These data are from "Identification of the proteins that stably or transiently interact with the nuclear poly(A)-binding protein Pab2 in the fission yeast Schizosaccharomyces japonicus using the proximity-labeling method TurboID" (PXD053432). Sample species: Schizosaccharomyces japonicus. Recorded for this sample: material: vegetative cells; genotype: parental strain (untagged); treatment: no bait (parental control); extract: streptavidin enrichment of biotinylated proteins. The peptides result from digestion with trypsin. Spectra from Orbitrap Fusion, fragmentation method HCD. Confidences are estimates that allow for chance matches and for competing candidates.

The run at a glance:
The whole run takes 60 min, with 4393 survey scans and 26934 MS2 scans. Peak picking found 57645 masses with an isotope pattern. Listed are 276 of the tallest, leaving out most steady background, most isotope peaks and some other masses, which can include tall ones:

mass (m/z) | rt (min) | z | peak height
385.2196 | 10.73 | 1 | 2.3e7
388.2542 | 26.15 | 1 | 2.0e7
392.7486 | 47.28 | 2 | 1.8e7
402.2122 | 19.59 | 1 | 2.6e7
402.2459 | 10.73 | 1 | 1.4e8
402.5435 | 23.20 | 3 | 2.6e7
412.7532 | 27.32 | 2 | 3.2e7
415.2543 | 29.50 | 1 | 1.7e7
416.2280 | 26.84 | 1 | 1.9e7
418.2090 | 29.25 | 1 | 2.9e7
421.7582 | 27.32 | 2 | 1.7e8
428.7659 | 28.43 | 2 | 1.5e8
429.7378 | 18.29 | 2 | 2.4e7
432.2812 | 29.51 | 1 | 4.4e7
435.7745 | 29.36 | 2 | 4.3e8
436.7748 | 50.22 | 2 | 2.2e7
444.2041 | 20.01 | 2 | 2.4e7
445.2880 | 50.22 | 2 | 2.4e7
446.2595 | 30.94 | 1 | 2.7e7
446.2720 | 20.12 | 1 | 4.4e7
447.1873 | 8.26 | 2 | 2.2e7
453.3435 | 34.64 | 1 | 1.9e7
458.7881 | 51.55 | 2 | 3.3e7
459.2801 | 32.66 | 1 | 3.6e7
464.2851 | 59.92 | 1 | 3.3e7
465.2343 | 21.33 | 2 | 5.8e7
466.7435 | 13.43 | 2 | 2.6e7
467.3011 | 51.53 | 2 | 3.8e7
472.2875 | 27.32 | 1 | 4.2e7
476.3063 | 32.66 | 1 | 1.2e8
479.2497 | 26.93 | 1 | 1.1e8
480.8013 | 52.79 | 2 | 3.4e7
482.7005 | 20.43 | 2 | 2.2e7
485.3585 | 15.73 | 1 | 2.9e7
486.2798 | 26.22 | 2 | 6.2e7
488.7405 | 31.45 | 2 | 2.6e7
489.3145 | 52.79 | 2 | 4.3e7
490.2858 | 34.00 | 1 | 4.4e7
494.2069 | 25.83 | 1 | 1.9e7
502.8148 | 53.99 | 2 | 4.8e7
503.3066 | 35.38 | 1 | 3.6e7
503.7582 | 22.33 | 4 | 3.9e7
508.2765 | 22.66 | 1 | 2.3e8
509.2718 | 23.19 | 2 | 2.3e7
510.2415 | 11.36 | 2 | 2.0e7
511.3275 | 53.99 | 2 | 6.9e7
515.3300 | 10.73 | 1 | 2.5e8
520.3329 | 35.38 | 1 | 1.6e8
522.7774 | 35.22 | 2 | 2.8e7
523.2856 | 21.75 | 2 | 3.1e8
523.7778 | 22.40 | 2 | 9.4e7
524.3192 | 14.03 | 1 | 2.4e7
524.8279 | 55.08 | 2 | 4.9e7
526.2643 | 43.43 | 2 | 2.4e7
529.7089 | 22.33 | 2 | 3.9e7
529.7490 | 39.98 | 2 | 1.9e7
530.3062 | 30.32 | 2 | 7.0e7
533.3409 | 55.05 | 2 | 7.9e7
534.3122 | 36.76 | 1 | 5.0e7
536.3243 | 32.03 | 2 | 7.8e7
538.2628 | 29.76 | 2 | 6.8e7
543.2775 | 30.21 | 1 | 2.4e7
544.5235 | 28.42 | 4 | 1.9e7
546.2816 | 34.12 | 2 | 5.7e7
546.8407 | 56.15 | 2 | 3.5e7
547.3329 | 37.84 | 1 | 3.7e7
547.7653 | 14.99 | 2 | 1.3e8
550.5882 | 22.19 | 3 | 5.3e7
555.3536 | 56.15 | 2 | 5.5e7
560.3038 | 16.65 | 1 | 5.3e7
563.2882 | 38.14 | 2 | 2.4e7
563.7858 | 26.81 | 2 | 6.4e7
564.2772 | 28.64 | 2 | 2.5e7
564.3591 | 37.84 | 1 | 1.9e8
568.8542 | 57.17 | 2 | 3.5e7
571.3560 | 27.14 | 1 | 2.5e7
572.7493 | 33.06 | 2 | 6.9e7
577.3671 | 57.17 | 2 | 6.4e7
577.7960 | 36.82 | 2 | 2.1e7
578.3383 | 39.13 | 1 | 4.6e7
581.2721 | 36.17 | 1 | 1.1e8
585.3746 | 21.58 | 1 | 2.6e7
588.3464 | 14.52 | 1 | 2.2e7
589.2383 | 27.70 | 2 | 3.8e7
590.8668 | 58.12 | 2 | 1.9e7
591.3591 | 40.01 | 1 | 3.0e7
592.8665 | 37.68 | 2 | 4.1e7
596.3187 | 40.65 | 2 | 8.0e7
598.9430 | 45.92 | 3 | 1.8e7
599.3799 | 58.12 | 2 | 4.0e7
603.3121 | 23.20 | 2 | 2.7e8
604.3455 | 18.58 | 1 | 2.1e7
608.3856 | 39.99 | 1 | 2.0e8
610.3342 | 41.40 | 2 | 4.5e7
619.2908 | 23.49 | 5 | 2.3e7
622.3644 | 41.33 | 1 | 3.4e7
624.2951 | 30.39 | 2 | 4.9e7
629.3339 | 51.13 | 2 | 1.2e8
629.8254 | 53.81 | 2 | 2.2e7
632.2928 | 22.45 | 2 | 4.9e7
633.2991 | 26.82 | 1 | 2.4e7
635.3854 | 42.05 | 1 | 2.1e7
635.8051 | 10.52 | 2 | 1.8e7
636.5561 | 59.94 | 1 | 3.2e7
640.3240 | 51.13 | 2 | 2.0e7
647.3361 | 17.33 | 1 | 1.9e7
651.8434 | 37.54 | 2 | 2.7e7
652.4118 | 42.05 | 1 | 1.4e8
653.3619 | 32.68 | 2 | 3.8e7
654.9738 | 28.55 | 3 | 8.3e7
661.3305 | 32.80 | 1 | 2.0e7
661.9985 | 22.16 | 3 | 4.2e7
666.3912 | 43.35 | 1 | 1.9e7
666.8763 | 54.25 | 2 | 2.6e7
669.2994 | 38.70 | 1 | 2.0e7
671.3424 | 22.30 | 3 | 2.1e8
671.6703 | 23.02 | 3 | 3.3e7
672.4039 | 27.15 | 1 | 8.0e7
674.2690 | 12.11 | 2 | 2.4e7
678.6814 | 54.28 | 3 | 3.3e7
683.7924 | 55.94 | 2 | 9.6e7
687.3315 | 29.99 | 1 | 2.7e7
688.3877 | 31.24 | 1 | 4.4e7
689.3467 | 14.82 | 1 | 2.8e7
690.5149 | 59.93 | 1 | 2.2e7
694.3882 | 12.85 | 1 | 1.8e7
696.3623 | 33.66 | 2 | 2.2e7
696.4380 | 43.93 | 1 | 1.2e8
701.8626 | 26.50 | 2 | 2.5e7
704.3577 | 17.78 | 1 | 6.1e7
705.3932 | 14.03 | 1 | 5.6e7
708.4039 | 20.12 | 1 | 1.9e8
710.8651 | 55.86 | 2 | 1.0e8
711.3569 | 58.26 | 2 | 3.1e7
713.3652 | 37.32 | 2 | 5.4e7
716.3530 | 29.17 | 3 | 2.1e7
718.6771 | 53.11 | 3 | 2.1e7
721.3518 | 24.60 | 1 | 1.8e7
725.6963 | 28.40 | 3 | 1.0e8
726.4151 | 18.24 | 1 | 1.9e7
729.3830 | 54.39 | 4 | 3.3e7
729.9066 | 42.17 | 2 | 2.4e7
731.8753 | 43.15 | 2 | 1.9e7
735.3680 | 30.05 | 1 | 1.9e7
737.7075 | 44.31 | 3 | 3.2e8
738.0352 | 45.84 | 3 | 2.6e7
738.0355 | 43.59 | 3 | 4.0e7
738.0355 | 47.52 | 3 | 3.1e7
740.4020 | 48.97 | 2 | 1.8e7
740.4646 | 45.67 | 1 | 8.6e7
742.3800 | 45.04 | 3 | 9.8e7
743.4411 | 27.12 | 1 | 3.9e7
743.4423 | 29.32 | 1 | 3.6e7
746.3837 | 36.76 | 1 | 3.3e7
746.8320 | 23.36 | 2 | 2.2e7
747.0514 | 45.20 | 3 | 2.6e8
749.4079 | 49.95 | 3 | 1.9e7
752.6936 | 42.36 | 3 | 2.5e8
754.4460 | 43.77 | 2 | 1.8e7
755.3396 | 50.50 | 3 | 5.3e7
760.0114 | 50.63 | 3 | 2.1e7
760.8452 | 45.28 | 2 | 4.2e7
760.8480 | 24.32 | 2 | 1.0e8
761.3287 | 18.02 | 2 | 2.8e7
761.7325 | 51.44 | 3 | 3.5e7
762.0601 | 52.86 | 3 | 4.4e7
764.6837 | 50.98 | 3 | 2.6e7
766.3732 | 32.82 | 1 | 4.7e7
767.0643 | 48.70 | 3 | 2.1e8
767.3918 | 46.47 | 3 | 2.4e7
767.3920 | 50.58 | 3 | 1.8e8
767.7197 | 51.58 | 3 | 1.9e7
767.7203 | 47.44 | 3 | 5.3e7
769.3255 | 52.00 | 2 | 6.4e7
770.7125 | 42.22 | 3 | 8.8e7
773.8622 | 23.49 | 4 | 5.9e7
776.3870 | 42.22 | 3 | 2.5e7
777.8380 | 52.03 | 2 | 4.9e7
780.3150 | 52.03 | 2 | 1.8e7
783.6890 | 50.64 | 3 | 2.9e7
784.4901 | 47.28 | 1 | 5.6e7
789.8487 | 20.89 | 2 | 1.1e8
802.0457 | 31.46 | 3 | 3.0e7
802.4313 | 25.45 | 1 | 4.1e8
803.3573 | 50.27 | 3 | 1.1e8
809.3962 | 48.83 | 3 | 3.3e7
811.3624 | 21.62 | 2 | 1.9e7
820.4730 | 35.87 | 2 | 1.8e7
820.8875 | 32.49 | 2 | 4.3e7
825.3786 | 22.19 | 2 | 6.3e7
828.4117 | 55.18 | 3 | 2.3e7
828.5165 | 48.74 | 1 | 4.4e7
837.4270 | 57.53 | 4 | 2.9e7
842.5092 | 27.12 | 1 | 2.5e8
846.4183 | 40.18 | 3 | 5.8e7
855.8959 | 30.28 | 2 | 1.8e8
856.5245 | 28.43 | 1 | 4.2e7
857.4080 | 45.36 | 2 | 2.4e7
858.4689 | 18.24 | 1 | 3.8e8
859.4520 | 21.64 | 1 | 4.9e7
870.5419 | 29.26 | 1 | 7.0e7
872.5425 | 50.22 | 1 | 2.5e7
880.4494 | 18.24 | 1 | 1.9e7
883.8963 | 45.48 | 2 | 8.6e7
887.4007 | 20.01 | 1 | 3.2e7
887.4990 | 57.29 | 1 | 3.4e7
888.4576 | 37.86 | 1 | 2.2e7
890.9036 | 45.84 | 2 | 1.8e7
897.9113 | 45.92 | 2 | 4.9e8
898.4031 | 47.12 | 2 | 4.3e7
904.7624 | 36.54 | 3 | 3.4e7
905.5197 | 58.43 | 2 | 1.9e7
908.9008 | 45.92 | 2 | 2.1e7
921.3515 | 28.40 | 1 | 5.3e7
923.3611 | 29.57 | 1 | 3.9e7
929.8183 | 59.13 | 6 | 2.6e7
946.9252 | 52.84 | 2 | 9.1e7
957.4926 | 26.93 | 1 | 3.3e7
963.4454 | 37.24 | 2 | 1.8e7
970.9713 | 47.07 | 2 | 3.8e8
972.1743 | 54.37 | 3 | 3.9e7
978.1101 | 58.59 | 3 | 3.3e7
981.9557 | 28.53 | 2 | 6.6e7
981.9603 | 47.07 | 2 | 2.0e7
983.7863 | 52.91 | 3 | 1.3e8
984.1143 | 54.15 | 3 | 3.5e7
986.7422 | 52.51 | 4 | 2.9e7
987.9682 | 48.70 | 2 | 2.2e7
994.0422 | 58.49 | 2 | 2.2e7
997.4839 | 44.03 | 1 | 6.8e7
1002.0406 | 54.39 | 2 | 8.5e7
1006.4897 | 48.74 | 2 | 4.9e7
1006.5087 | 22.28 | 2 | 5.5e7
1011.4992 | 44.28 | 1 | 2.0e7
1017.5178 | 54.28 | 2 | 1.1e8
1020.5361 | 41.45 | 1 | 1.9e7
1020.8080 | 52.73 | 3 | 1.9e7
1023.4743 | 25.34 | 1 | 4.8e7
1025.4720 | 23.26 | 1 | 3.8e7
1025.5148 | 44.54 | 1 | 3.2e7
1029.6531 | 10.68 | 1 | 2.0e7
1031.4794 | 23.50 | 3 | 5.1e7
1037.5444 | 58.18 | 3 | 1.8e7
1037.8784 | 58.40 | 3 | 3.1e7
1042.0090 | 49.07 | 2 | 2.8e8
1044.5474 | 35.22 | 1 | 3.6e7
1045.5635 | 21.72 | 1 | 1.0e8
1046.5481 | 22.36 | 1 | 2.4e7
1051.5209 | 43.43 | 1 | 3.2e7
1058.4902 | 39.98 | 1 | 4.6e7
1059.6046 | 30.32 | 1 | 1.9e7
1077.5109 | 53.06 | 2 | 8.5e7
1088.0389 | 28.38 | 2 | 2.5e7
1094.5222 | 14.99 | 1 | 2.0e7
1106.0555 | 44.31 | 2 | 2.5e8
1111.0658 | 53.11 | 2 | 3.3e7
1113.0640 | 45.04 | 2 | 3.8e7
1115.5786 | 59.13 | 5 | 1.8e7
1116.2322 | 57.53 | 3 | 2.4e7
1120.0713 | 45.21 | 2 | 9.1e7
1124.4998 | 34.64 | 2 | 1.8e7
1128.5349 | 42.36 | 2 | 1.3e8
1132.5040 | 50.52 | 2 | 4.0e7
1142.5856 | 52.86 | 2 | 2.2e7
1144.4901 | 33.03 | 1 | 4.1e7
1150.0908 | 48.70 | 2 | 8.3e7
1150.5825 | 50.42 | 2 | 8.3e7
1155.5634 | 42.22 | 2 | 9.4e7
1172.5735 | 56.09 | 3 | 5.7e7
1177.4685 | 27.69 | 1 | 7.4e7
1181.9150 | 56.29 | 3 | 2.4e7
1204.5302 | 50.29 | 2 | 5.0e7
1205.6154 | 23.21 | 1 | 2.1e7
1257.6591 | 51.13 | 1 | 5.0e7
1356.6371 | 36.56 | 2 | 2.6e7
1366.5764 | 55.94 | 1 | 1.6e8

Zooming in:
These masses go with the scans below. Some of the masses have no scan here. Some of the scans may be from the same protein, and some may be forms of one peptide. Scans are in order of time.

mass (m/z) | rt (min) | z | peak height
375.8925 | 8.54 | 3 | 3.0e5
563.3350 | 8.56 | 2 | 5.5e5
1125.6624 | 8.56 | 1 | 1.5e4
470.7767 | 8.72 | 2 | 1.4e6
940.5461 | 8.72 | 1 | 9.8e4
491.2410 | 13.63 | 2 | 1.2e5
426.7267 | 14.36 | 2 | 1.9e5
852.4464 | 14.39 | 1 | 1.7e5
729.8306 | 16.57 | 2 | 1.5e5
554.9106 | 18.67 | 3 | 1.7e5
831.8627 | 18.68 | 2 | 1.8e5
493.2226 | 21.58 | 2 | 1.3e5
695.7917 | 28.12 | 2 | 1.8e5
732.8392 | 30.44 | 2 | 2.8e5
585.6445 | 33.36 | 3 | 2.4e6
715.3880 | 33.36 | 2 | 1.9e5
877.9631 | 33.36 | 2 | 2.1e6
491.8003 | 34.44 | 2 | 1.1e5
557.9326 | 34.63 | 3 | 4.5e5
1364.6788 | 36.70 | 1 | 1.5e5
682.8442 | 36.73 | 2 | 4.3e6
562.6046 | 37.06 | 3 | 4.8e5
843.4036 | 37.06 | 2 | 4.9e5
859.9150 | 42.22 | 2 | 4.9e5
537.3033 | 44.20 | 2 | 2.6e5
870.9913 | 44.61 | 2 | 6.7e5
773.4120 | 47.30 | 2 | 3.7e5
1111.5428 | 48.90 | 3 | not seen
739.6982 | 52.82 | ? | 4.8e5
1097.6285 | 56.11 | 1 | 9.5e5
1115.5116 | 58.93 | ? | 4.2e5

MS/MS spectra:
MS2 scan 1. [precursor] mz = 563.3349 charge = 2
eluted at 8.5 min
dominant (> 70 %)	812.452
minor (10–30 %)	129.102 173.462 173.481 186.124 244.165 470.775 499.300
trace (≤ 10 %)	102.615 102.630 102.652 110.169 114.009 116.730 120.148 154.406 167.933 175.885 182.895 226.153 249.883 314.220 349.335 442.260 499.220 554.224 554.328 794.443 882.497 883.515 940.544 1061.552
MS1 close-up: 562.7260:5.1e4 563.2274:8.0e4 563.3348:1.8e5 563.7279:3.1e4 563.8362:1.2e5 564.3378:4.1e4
Top hit: GKKPTATPTPK (prob. 0.90)
Source protein: 40S ribosomal protein S8 (rps8b, B6K5Q4)
Peak identities: 129.102 y1-18, 186.124 b2, 226.153 y2-18, 244.165 y2, 314.220 b3, 442.260 y4, 470.775 y9^2+, 554.328 prec-18^2+, 794.443 y8-18, 812.452 y8, 882.497 b9, 940.544 y9

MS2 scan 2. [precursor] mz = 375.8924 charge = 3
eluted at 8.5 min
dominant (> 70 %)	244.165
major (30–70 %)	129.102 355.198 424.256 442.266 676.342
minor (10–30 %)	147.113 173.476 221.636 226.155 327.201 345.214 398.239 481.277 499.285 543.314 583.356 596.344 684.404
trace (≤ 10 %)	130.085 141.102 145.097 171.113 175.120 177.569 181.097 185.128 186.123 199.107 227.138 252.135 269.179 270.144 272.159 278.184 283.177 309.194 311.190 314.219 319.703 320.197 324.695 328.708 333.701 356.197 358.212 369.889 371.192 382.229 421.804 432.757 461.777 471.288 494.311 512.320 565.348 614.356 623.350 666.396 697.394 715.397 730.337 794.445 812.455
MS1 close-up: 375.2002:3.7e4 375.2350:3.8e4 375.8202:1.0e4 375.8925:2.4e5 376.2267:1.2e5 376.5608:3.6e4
The same neutral mass as scan 1, in a different charge state and at about the same time. The peaks in common include that scan's b2, b3, y2, y4 and y8.
Top hit: GKKPTATPTPK (prob. 0.99)
Source protein: 40S ribosomal protein S8 (rps8b, B6K5Q4)
Peak identities: 129.102 y1-18, 130.085 y1-17, 147.113 y1, 171.113 internal-PT-28, 181.097 internal-PT-18, 186.123 b2, 199.107 internal-PT, 221.636 y4^2+, 226.155 y2-18, 227.138 y2-17, 244.165 y2, 252.135 internal-PTA-18, 270.144 internal-PTA, 272.159 y5^2+, 283.177 b6-18^2+, 314.219 b3, 327.201 y3-18, 333.701 b7-18^2+, 345.214 y3, 369.889 prec-18^3+, 371.192 internal-PTAT, 382.229 b8-18^2+, 398.239 internal-KPTA, 424.256 y4-18, 442.266 y4, 481.277 b10-18^2+, 494.311 b5-18, 512.320 b5, 543.314 y5, 565.348 b6-18, 583.356 b6, 596.344 y6-18, 614.356 y6, 666.396 b7-18, 684.404 b7, 697.394 y7-18, 715.397 y7, 794.445 y8-18, 812.455 y8

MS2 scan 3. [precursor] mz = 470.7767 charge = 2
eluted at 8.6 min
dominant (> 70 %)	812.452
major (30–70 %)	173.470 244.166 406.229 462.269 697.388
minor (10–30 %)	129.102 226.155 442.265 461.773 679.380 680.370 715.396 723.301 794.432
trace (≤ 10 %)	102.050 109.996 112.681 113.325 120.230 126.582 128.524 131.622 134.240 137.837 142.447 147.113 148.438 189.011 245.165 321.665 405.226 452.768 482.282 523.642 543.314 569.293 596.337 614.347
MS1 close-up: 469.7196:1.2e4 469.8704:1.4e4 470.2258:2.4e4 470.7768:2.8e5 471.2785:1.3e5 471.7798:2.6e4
Against scan 1, the neutral mass is about 185.12 Da lighter. The peaks in common include that scan's y2, y4 and y8. Shifted by that mass: scan 1's b9 to 697.388 (b7 here).
Top hit: KPTATPTPK (prob. 0.99)
Source protein: 40S ribosomal protein S8 (rps8b, B6K5Q4)
Peak identities: 129.102 y1-18, 147.113 y1, 226.155 b2, 244.166 y2, 442.265 y4, 461.773 prec-18^2+, 462.269 prec-17^2+, 543.314 y5, 569.293 internal-PTATPT, 596.337 b6, 614.347 y6, 679.380 b7-18, 697.388 b7, 715.396 y7, 812.452 y8

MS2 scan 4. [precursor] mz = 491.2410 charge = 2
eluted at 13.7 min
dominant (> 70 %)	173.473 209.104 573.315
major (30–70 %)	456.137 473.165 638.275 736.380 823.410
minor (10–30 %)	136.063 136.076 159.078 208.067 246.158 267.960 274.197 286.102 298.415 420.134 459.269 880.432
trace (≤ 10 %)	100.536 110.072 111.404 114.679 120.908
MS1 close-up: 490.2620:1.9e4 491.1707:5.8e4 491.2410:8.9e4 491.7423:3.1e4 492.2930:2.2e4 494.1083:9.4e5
Top hit: TGSYNNVAR (prob. 0.99)
Source protein: glutamate--tRNA ligase (gus1, B6K3T6)
Peak identities: 136.076 imm. Y, 159.078 b2, 246.158 y2, 459.269 y4, 573.315 y5, 736.380 y6, 823.410 y7, 880.432 y8

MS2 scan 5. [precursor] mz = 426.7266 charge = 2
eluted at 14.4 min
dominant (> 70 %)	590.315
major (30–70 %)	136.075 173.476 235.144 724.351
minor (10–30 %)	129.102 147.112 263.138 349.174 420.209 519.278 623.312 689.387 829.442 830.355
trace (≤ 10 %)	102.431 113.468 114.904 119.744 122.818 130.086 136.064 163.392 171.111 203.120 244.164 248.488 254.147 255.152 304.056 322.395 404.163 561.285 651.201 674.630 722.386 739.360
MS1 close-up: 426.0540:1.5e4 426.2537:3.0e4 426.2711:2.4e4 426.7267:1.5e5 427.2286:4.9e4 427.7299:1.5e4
Top hit: YVAVASDK (prob. 0.98)
Source protein: glutamate--tRNA ligase (gus1, B6K3T6)
Peak identities: 129.102 y1-18, 130.086 y1-17, 136.075 imm. Y, 147.112 y1, 171.111 internal-VA, 235.144 a2, 263.138 b2, 349.174 y3, 420.209 y4, 519.278 y5, 590.315 y6, 689.387 y7

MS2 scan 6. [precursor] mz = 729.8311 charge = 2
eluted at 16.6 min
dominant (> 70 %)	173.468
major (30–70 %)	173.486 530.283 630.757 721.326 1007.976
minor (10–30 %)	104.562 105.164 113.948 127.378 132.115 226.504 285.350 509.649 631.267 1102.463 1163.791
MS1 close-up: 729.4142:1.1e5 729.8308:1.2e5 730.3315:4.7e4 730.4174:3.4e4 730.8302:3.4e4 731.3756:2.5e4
Top hit: no confident match

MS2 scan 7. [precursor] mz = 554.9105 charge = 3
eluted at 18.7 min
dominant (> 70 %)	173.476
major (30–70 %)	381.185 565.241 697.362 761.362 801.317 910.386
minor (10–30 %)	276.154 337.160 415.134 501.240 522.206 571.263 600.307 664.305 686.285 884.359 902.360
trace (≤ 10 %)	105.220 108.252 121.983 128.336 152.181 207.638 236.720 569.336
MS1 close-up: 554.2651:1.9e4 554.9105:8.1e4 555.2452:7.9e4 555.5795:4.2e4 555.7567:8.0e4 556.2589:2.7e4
Top hit: AGHAYADDTPVDQM[Oxidation]R (prob. 0.99)
Source protein: glutamate--tRNA ligase (gus1, B6K3T6)
Peak identities: 337.160 b4, 381.185 y6^2+, 501.240 y4-64, 565.241 y4, 571.263 b6, 600.307 y5-64, 664.305 y5, 686.285 b7, 697.362 y6-64, 761.362 y6, 801.317 b8, 884.359 b9-18, 902.360 b9

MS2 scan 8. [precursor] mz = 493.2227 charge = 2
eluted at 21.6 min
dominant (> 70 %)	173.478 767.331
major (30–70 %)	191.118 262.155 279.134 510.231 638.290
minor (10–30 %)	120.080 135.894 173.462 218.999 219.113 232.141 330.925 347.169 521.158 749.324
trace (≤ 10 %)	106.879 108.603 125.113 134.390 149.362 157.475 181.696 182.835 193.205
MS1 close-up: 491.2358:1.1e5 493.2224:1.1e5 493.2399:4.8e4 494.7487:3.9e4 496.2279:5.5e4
Top hit: AFEQYDGR (prob. 0.99)
Source protein: RNA binding protein Mlo3 (mlo3, B6JYQ2)
Peak identities: 120.080 imm. F, 191.118 a2, 219.113 b2, 232.141 y2, 347.169 y3, 510.231 y4, 638.290 y5, 749.324 y6-18, 767.331 y6

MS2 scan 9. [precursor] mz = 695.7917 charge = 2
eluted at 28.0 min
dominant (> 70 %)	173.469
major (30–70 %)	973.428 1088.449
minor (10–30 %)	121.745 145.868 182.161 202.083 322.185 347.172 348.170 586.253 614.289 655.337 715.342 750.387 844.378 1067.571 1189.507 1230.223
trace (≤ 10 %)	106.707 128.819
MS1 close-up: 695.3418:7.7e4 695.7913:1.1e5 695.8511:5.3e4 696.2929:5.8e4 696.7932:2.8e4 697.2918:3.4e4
Top hit: SNTDEETYEFR (prob. 0.99)
Source protein: Karyopherin Kap123 (kap123, B6K4U8)
Peak identities: 202.083 b2, 322.185 y2, 586.253 y9-18^2+, 614.289 y4, 715.342 y5, 844.378 y6, 973.428 y7, 1088.449 y8, 1189.507 y9

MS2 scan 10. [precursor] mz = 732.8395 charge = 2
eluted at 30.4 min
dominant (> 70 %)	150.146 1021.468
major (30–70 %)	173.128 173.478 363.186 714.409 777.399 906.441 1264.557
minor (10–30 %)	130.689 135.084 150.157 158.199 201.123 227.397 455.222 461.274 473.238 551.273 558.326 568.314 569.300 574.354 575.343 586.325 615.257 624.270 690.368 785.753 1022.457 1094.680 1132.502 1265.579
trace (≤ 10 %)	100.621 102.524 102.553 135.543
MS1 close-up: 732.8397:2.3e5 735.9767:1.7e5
Top hit: SLDQDESDVISEK (prob. 0.99)
Source protein: Karyopherin Kap123 (kap123, B6K4U8)
Peak identities: 173.128 a2, 201.123 b2, 363.186 y3, 575.343 y5, 624.270 y11-17^2+, 690.368 y6, 777.399 y7, 906.441 y8, 1021.468 y9, 1132.502 y10-17, 1264.557 y11

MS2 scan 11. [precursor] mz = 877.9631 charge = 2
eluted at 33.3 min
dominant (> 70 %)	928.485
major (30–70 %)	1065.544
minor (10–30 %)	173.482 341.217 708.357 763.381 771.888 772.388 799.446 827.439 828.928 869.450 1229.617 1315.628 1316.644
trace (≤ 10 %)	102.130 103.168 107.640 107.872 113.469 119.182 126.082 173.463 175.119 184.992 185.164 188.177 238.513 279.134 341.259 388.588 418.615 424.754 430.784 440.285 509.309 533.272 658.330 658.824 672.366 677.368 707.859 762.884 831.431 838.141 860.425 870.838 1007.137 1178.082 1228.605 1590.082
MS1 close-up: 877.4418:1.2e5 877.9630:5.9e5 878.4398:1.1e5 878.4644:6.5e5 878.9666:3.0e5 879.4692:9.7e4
Top hit: VIQVSYHPSNNELVR (prob. 0.99)
Source protein: 40S ribosomal protein S8 (rps8b, B6K5Q4)
Peak identities: 175.119 y1, 185.164 a2, 341.217 b3, 440.285 b4, 509.309 b5-18, 533.272 y9^2+, 658.330 y11^2+, 672.366 b6-18, 707.859 y12^2+, 708.357 y12^2+ isotope, 762.884 y13-18^2+, 763.381 y13-17^2+, 771.888 y13^2+, 799.446 a7, 827.439 b7, 831.431 y7, 869.450 prec-17^2+, 928.485 y8, 1065.544 y9, 1228.605 y10, 1229.617 y10 isotope, 1315.628 y11

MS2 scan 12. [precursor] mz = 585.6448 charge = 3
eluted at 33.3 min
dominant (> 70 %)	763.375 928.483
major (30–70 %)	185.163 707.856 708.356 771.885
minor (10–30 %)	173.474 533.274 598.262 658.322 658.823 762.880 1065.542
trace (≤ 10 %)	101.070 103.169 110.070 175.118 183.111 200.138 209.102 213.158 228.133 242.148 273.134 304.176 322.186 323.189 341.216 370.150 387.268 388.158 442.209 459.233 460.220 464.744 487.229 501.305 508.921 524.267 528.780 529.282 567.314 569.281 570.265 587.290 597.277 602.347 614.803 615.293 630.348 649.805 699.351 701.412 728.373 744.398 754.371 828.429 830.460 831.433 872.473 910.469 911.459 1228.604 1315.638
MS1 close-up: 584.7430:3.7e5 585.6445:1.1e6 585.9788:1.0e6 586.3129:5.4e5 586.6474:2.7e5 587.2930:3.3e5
The same neutral mass as scan 11, at another charge and at about the same time. Recurring here: scan 11's y8, y9, y9^2+, y10, y11, y11^2+, y12^2+ and y13^2+.
Top hit: VIQVSYHPSNNELVR (prob. 0.99)
Source protein: 40S ribosomal protein S8 (rps8b, B6K5Q4)
Peak identities: 101.070 imm. Q, 110.070 imm. H, 175.118 y1, 185.163 a2, 200.138 internal-QV-28, 213.158 b2, 228.133 internal-QV, 242.148 internal-IQ, 341.216 b3, 370.150 internal-SYH-18, 387.268 y3, 388.158 internal-SYH, 464.744 y8^2+, 487.229 internal-VSYH, 524.267 y9-18^2+, 533.274 y9^2+, 614.803 y10^2+, 630.348 y5, 649.805 y11-17^2+, 658.322 y11^2+, 658.823 y11^2+ isotope, 699.351 y12-17^2+, 707.856 y12^2+, 708.356 y12^2+ isotope, 744.398 y6, 762.880 y13-18^2+, 763.375 y13-17^2+, 771.885 y13^2+, 828.429 y14^2+, 831.433 y7, 910.469 y8-18, 911.459 y8-17, 928.483 y8, 1065.542 y9, 1228.604 y10, 1315.638 y11

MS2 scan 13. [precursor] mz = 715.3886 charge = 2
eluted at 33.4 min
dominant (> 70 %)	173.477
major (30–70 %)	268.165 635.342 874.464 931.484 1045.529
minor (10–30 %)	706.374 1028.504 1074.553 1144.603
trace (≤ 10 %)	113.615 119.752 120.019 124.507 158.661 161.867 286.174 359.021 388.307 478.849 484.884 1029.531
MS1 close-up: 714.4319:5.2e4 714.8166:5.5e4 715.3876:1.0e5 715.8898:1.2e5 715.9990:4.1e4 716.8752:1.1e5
Top hit: ATIVNGPAAPYVEK (prob. 0.90)
Source protein: glutamate--tRNA ligase (gus1, B6K3T6)
Peak identities: 268.165 b3-18, 286.174 b3, 635.342 y5, 706.374 y6, 874.464 y8, 931.484 y9, 1028.504 y10-17, 1045.529 y10, 1144.603 y11

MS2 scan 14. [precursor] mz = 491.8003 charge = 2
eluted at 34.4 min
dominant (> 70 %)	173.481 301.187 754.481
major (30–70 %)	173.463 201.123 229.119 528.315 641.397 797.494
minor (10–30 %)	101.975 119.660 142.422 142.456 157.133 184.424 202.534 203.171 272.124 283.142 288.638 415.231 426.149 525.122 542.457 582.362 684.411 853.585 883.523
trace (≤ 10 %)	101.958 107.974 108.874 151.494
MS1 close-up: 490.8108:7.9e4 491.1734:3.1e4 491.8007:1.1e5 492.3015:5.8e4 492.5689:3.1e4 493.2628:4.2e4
Top hit: VEIILNPGK (prob. 0.99)
Source protein: RNA binding protein Mlo3 (mlo3, B6JYQ2)
Peak identities: 201.123 a2, 229.119 b2, 301.187 y3, 415.231 y4, 528.315 y5, 641.397 y6, 754.481 y7, 883.523 y8

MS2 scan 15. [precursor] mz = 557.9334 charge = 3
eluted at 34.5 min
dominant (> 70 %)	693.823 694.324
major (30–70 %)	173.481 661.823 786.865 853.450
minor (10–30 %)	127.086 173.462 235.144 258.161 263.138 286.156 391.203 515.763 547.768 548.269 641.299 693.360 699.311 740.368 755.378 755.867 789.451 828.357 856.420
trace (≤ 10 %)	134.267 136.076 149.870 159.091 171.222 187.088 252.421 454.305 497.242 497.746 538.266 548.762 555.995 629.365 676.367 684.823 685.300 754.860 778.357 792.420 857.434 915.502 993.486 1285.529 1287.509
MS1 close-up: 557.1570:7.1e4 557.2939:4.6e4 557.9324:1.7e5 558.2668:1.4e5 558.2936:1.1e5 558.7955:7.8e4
Top hit: VWYETHYGVVM[Oxidation]GSK (prob. 0.90)
Source protein: 40S ribosomal protein S8 (rps8b, B6K5Q4)
Peak identities: 136.076 imm. Y, 159.091 imm. W, 258.161 a2, 286.156 b2, 497.242 y9^2+, 497.746 y9^2+ isotope, 547.768 y10^2+, 548.269 y10^2+ isotope, 629.365 y7-64, 661.823 y12-64^2+, 684.823 y12-18^2+, 685.300 y12-17^2+, 693.360 y7, 693.823 y12^2+, 694.324 y12^2+ isotope, 754.860 y13-64^2+, 778.357 y13-17^2+, 786.865 y13^2+, 792.420 y8-64, 856.420 y8, 993.486 y9

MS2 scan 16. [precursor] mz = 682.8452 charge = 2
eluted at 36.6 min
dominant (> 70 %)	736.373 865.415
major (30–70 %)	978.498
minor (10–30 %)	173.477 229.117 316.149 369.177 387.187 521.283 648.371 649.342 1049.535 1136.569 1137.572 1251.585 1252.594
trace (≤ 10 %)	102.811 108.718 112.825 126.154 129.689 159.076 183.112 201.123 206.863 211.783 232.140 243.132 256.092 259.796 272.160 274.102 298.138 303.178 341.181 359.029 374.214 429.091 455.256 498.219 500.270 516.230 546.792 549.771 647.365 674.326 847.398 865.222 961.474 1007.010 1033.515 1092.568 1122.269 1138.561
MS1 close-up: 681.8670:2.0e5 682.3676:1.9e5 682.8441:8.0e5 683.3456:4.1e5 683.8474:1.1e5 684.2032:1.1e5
Top hit: IDSALESQFAAGR (prob. 0.99)
Source protein: 40S ribosomal protein S8 (rps8b, B6K5Q4)
Peak identities: 159.076 internal-SA, 201.123 a2, 229.117 b2, 232.140 y2, 243.132 internal-LE, 256.092 internal-DSA-18, 272.160 internal-SAL, 274.102 internal-DSA, 298.138 b3-18, 303.178 y3, 316.149 b3, 369.177 b4-18, 374.214 y4, 387.187 b4, 500.270 b5, 521.283 y5, 649.342 y6, 674.326 prec-17^2+, 736.373 y7, 847.398 y8-18, 865.415 y8, 961.474 y9-17, 978.498 y9, 1049.535 y10, 1136.569 y11, 1137.572 y11 isotope, 1251.585 y12, 1252.594 y12 isotope

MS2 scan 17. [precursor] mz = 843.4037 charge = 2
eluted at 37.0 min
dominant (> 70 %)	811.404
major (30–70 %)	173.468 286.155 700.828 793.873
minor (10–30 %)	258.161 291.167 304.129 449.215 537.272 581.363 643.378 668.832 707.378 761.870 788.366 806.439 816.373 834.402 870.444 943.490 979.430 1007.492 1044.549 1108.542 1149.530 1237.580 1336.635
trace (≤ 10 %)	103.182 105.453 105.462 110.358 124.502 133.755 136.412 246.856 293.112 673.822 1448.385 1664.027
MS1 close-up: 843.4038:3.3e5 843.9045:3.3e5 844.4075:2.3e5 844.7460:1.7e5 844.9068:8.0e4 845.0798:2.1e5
Top hit: VWYETHYGIVM[Oxidation]GSK (prob. 0.99)
Source protein: a variant or close relative of 40S ribosomal protein S8 (rps8b, B6K5Q4)
Peak identities: 258.161 a2, 286.155 b2, 291.167 y3, 293.112 internal-YE, 449.215 b3, 537.272 y5, 643.378 y7-64, 668.832 y12-64^2+, 700.828 y12^2+, 707.378 y7, 761.870 y13-64^2+, 793.873 y13^2+, 806.439 y8-64, 811.404 prec-64^2+, 816.373 b6, 834.402 prec-18^2+, 870.444 y8, 979.430 b7, 1007.492 y9, 1044.549 y10-64, 1108.542 y10, 1149.530 b9, 1237.580 y11

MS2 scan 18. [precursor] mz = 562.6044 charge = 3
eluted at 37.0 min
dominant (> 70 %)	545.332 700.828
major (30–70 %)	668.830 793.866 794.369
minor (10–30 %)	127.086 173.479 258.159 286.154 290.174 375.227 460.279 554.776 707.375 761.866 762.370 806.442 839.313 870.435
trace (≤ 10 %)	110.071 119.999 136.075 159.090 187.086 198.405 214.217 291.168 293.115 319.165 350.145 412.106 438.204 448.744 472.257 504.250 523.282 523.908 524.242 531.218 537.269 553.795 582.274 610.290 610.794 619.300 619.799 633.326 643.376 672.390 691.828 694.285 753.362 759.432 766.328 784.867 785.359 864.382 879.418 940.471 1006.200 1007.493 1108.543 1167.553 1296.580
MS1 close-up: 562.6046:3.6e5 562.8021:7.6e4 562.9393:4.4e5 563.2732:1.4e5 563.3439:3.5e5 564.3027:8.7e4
The same neutral mass as scan 17, in a different charge state and at about the same time. Recurring here: that scan's y3, y5, y7, y8, y9, y10, y12^2+ and y13^2+.
Top hit: VWYETHYGIVM[Oxidation]GSK (prob. 0.99)
Source protein: a variant or close relative of 40S ribosomal protein S8 (rps8b, B6K5Q4)
Peak identities: 110.071 imm. H, 136.075 imm. Y, 159.090 imm. W, 258.159 a2, 286.154 b2, 291.168 y3, 293.115 internal-YE, 438.204 y4, 504.250 y9^2+, 531.218 internal-YETH, 537.269 y5, 554.776 y10^2+, 610.290 y11-18^2+, 619.300 y11^2+, 619.799 y11^2+ isotope, 633.326 y6-17, 643.376 y7-64, 668.830 y12-64^2+, 691.828 y12-18^2+, 700.828 y12^2+, 707.375 y7, 761.866 y13-64^2+, 762.370 y13-64^2+ isotope, 784.867 y13-18^2+, 785.359 y13-17^2+, 793.866 y13^2+, 794.369 y13^2+ isotope, 806.442 y8-64, 870.435 y8, 1007.493 y9, 1108.543 y10

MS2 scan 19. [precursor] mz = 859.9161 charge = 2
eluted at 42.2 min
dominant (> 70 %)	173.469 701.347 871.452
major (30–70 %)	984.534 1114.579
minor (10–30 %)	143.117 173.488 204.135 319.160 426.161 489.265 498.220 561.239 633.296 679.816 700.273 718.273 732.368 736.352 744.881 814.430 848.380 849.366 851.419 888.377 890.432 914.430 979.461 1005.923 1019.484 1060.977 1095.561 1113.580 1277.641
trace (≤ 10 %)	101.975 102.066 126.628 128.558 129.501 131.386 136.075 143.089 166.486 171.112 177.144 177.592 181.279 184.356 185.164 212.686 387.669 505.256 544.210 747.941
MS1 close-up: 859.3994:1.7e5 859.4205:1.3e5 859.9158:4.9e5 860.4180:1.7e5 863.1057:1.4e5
Top hit: SSGPNYEIGLPDAVDGK (prob. 0.99)
Source protein: glutamate--tRNA ligase (gus1, B6K3T6)
Peak identities: 136.075 imm. Y, 204.135 y2, 319.160 y3, 426.161 b5-17, 489.265 y5, 498.220 internal-PDAVD, 701.347 y7, 718.273 b7-17, 814.430 y8, 848.380 b8, 871.452 y9, 888.377 b9-17, 984.534 y10, 1095.561 y11-18, 1113.580 y11, 1114.579 y11 isotope

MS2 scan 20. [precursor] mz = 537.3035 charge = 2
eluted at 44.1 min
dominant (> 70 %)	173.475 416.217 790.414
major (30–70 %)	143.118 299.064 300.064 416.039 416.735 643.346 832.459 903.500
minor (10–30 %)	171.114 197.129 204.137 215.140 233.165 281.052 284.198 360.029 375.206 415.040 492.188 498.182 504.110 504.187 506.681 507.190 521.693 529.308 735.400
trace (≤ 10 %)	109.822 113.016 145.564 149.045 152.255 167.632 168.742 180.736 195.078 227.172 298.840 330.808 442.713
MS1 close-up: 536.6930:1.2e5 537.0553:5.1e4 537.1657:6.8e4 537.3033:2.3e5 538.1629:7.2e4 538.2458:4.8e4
Top hit: AVLFNIPDGK (prob. 0.99)
Source protein: glutamate--tRNA ligase (gus1, B6K3T6)
Peak identities: 143.118 a2, 171.114 b2, 204.137 y2, 284.198 b3, 375.206 internal-LFN, 416.217 y4, 643.346 y6, 790.414 y7, 903.500 y8

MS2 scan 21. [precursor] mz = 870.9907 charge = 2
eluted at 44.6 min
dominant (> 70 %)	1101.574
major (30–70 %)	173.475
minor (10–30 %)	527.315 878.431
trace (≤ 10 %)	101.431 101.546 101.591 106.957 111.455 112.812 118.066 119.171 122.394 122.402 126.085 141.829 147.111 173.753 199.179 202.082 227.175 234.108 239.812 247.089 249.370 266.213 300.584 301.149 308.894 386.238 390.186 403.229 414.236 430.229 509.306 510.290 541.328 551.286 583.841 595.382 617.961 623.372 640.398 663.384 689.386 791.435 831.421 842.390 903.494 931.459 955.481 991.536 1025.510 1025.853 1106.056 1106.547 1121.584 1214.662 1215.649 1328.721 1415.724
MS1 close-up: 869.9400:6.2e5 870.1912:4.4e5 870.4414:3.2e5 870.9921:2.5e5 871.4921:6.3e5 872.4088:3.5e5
Top hit: IIVSNLPTDVTEAQIK (prob. 0.99)
Source protein: RNA binding protein Mlo3 (mlo3, B6JYQ2)
Peak identities: 147.111 y1, 199.179 a2, 202.082 internal-SN, 227.175 b2, 301.149 internal-VSN, 414.236 internal-IVSN, 509.306 b5-18, 510.290 b5-17, 527.315 b5, 551.286 y10^2+, 623.372 b6-17, 640.398 b6, 689.386 y6, 903.494 y8, 1101.574 y10, 1214.662 y11, 1328.721 y12, 1415.724 y13

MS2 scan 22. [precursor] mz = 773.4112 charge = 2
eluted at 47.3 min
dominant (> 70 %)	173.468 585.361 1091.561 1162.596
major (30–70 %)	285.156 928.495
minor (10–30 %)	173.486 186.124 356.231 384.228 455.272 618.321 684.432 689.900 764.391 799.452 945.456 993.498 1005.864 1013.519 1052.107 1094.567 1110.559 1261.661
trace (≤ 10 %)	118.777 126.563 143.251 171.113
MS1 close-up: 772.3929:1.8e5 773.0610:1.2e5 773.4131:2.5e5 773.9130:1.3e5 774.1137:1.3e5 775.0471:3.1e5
Top hit: AVNVAYEDVPLLDK (prob. 0.99)
Source protein: glutamate--tRNA ligase (gus1, B6K3T6)
Peak identities: 171.113 b2, 285.156 b3, 356.231 a4, 384.228 b4, 585.361 y5, 618.321 b6, 684.432 y6, 764.391 prec-18^2+, 799.452 y7, 928.495 y8, 1091.561 y9, 1162.596 y10, 1261.661 y11

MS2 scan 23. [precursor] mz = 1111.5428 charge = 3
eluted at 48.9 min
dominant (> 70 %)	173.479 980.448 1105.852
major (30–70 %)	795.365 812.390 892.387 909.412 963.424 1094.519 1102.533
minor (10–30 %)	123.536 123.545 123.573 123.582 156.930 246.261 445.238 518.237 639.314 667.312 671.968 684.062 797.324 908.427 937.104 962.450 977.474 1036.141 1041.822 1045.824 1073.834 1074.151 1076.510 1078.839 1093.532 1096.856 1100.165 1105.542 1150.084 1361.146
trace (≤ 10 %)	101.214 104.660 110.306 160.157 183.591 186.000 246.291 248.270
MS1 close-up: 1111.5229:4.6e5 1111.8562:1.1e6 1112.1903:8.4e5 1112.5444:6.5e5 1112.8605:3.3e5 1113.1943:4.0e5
Top hit: no reliable match

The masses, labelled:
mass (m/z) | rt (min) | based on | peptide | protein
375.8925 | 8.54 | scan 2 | GKKPTATPTPK | rps8b
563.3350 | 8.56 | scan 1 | GKKPTATPTPK | rps8b
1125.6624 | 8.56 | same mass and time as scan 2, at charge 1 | GKKPTATPTPK | rps8b
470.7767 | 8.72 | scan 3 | KPTATPTPK | rps8b
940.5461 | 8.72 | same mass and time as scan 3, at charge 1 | KPTATPTPK | rps8b
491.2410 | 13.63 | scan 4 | TGSYNNVAR | gus1
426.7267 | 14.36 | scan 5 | YVAVASDK | gus1
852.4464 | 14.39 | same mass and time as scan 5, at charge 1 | YVAVASDK | gus1
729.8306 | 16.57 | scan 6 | not assigned | -
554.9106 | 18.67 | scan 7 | AGHAYADDTPVDQM[Oxidation]R | gus1
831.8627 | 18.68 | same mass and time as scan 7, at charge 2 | AGHAYADDTPVDQM[Oxidation]R | gus1
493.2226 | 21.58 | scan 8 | AFEQYDGR | mlo3
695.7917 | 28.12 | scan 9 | SNTDEETYEFR | kap123
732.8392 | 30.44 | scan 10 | SLDQDESDVISEK | kap123
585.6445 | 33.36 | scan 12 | VIQVSYHPSNNELVR | rps8b
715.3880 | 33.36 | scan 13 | ATIVNGPAAPYVEK | gus1
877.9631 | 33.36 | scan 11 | VIQVSYHPSNNELVR | rps8b
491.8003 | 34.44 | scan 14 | VEIILNPGK | mlo3
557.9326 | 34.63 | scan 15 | VWYETHYGVVM[Oxidation]GSK | rps8b
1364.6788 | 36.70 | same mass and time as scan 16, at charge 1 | IDSALESQFAAGR | rps8b
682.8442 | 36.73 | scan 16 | IDSALESQFAAGR | rps8b
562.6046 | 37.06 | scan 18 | VWYETHYGIVM[Oxidation]GSK | a variant or close relative of rps8b
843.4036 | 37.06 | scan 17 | VWYETHYGIVM[Oxidation]GSK | a variant or close relative of rps8b
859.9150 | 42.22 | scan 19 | SSGPNYEIGLPDAVDGK | gus1
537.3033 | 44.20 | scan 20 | AVLFNIPDGK | gus1
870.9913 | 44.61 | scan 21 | IIVSNLPTDVTEAQIK | mlo3
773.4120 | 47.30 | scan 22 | AVNVAYEDVPLLDK | gus1
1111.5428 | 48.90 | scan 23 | not assigned | -
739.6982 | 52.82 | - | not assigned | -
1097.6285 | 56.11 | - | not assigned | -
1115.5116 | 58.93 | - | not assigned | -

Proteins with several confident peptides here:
- Scans 1, 2, 3, 11, 12, 15, 16, 17 and 18: 6 peptides of 40S ribosomal protein S8 (rps8b, B6K5Q4) or of its close relatives.
- Scans 4, 5, 7, 13, 19, 20 and 22: 7 peptides of glutamate--tRNA ligase (gus1, B6K3T6). These scans cover residues 30-43, 152-160, 190-206, 295-309, 516-523, 527-540 and 699-708 of its 717 residues.
- Scans 8, 14 and 21: 3 peptides of RNA binding protein Mlo3 (mlo3, B6JYQ2). These scans cover residues 55-70, 110-117 and 127-135 of its 205 residues.
- Scans 9 and 10: 2 peptides of Karyopherin Kap123 (kap123, B6K4U8). These scans cover residues 517-527 and 601-613 of its 1066 residues.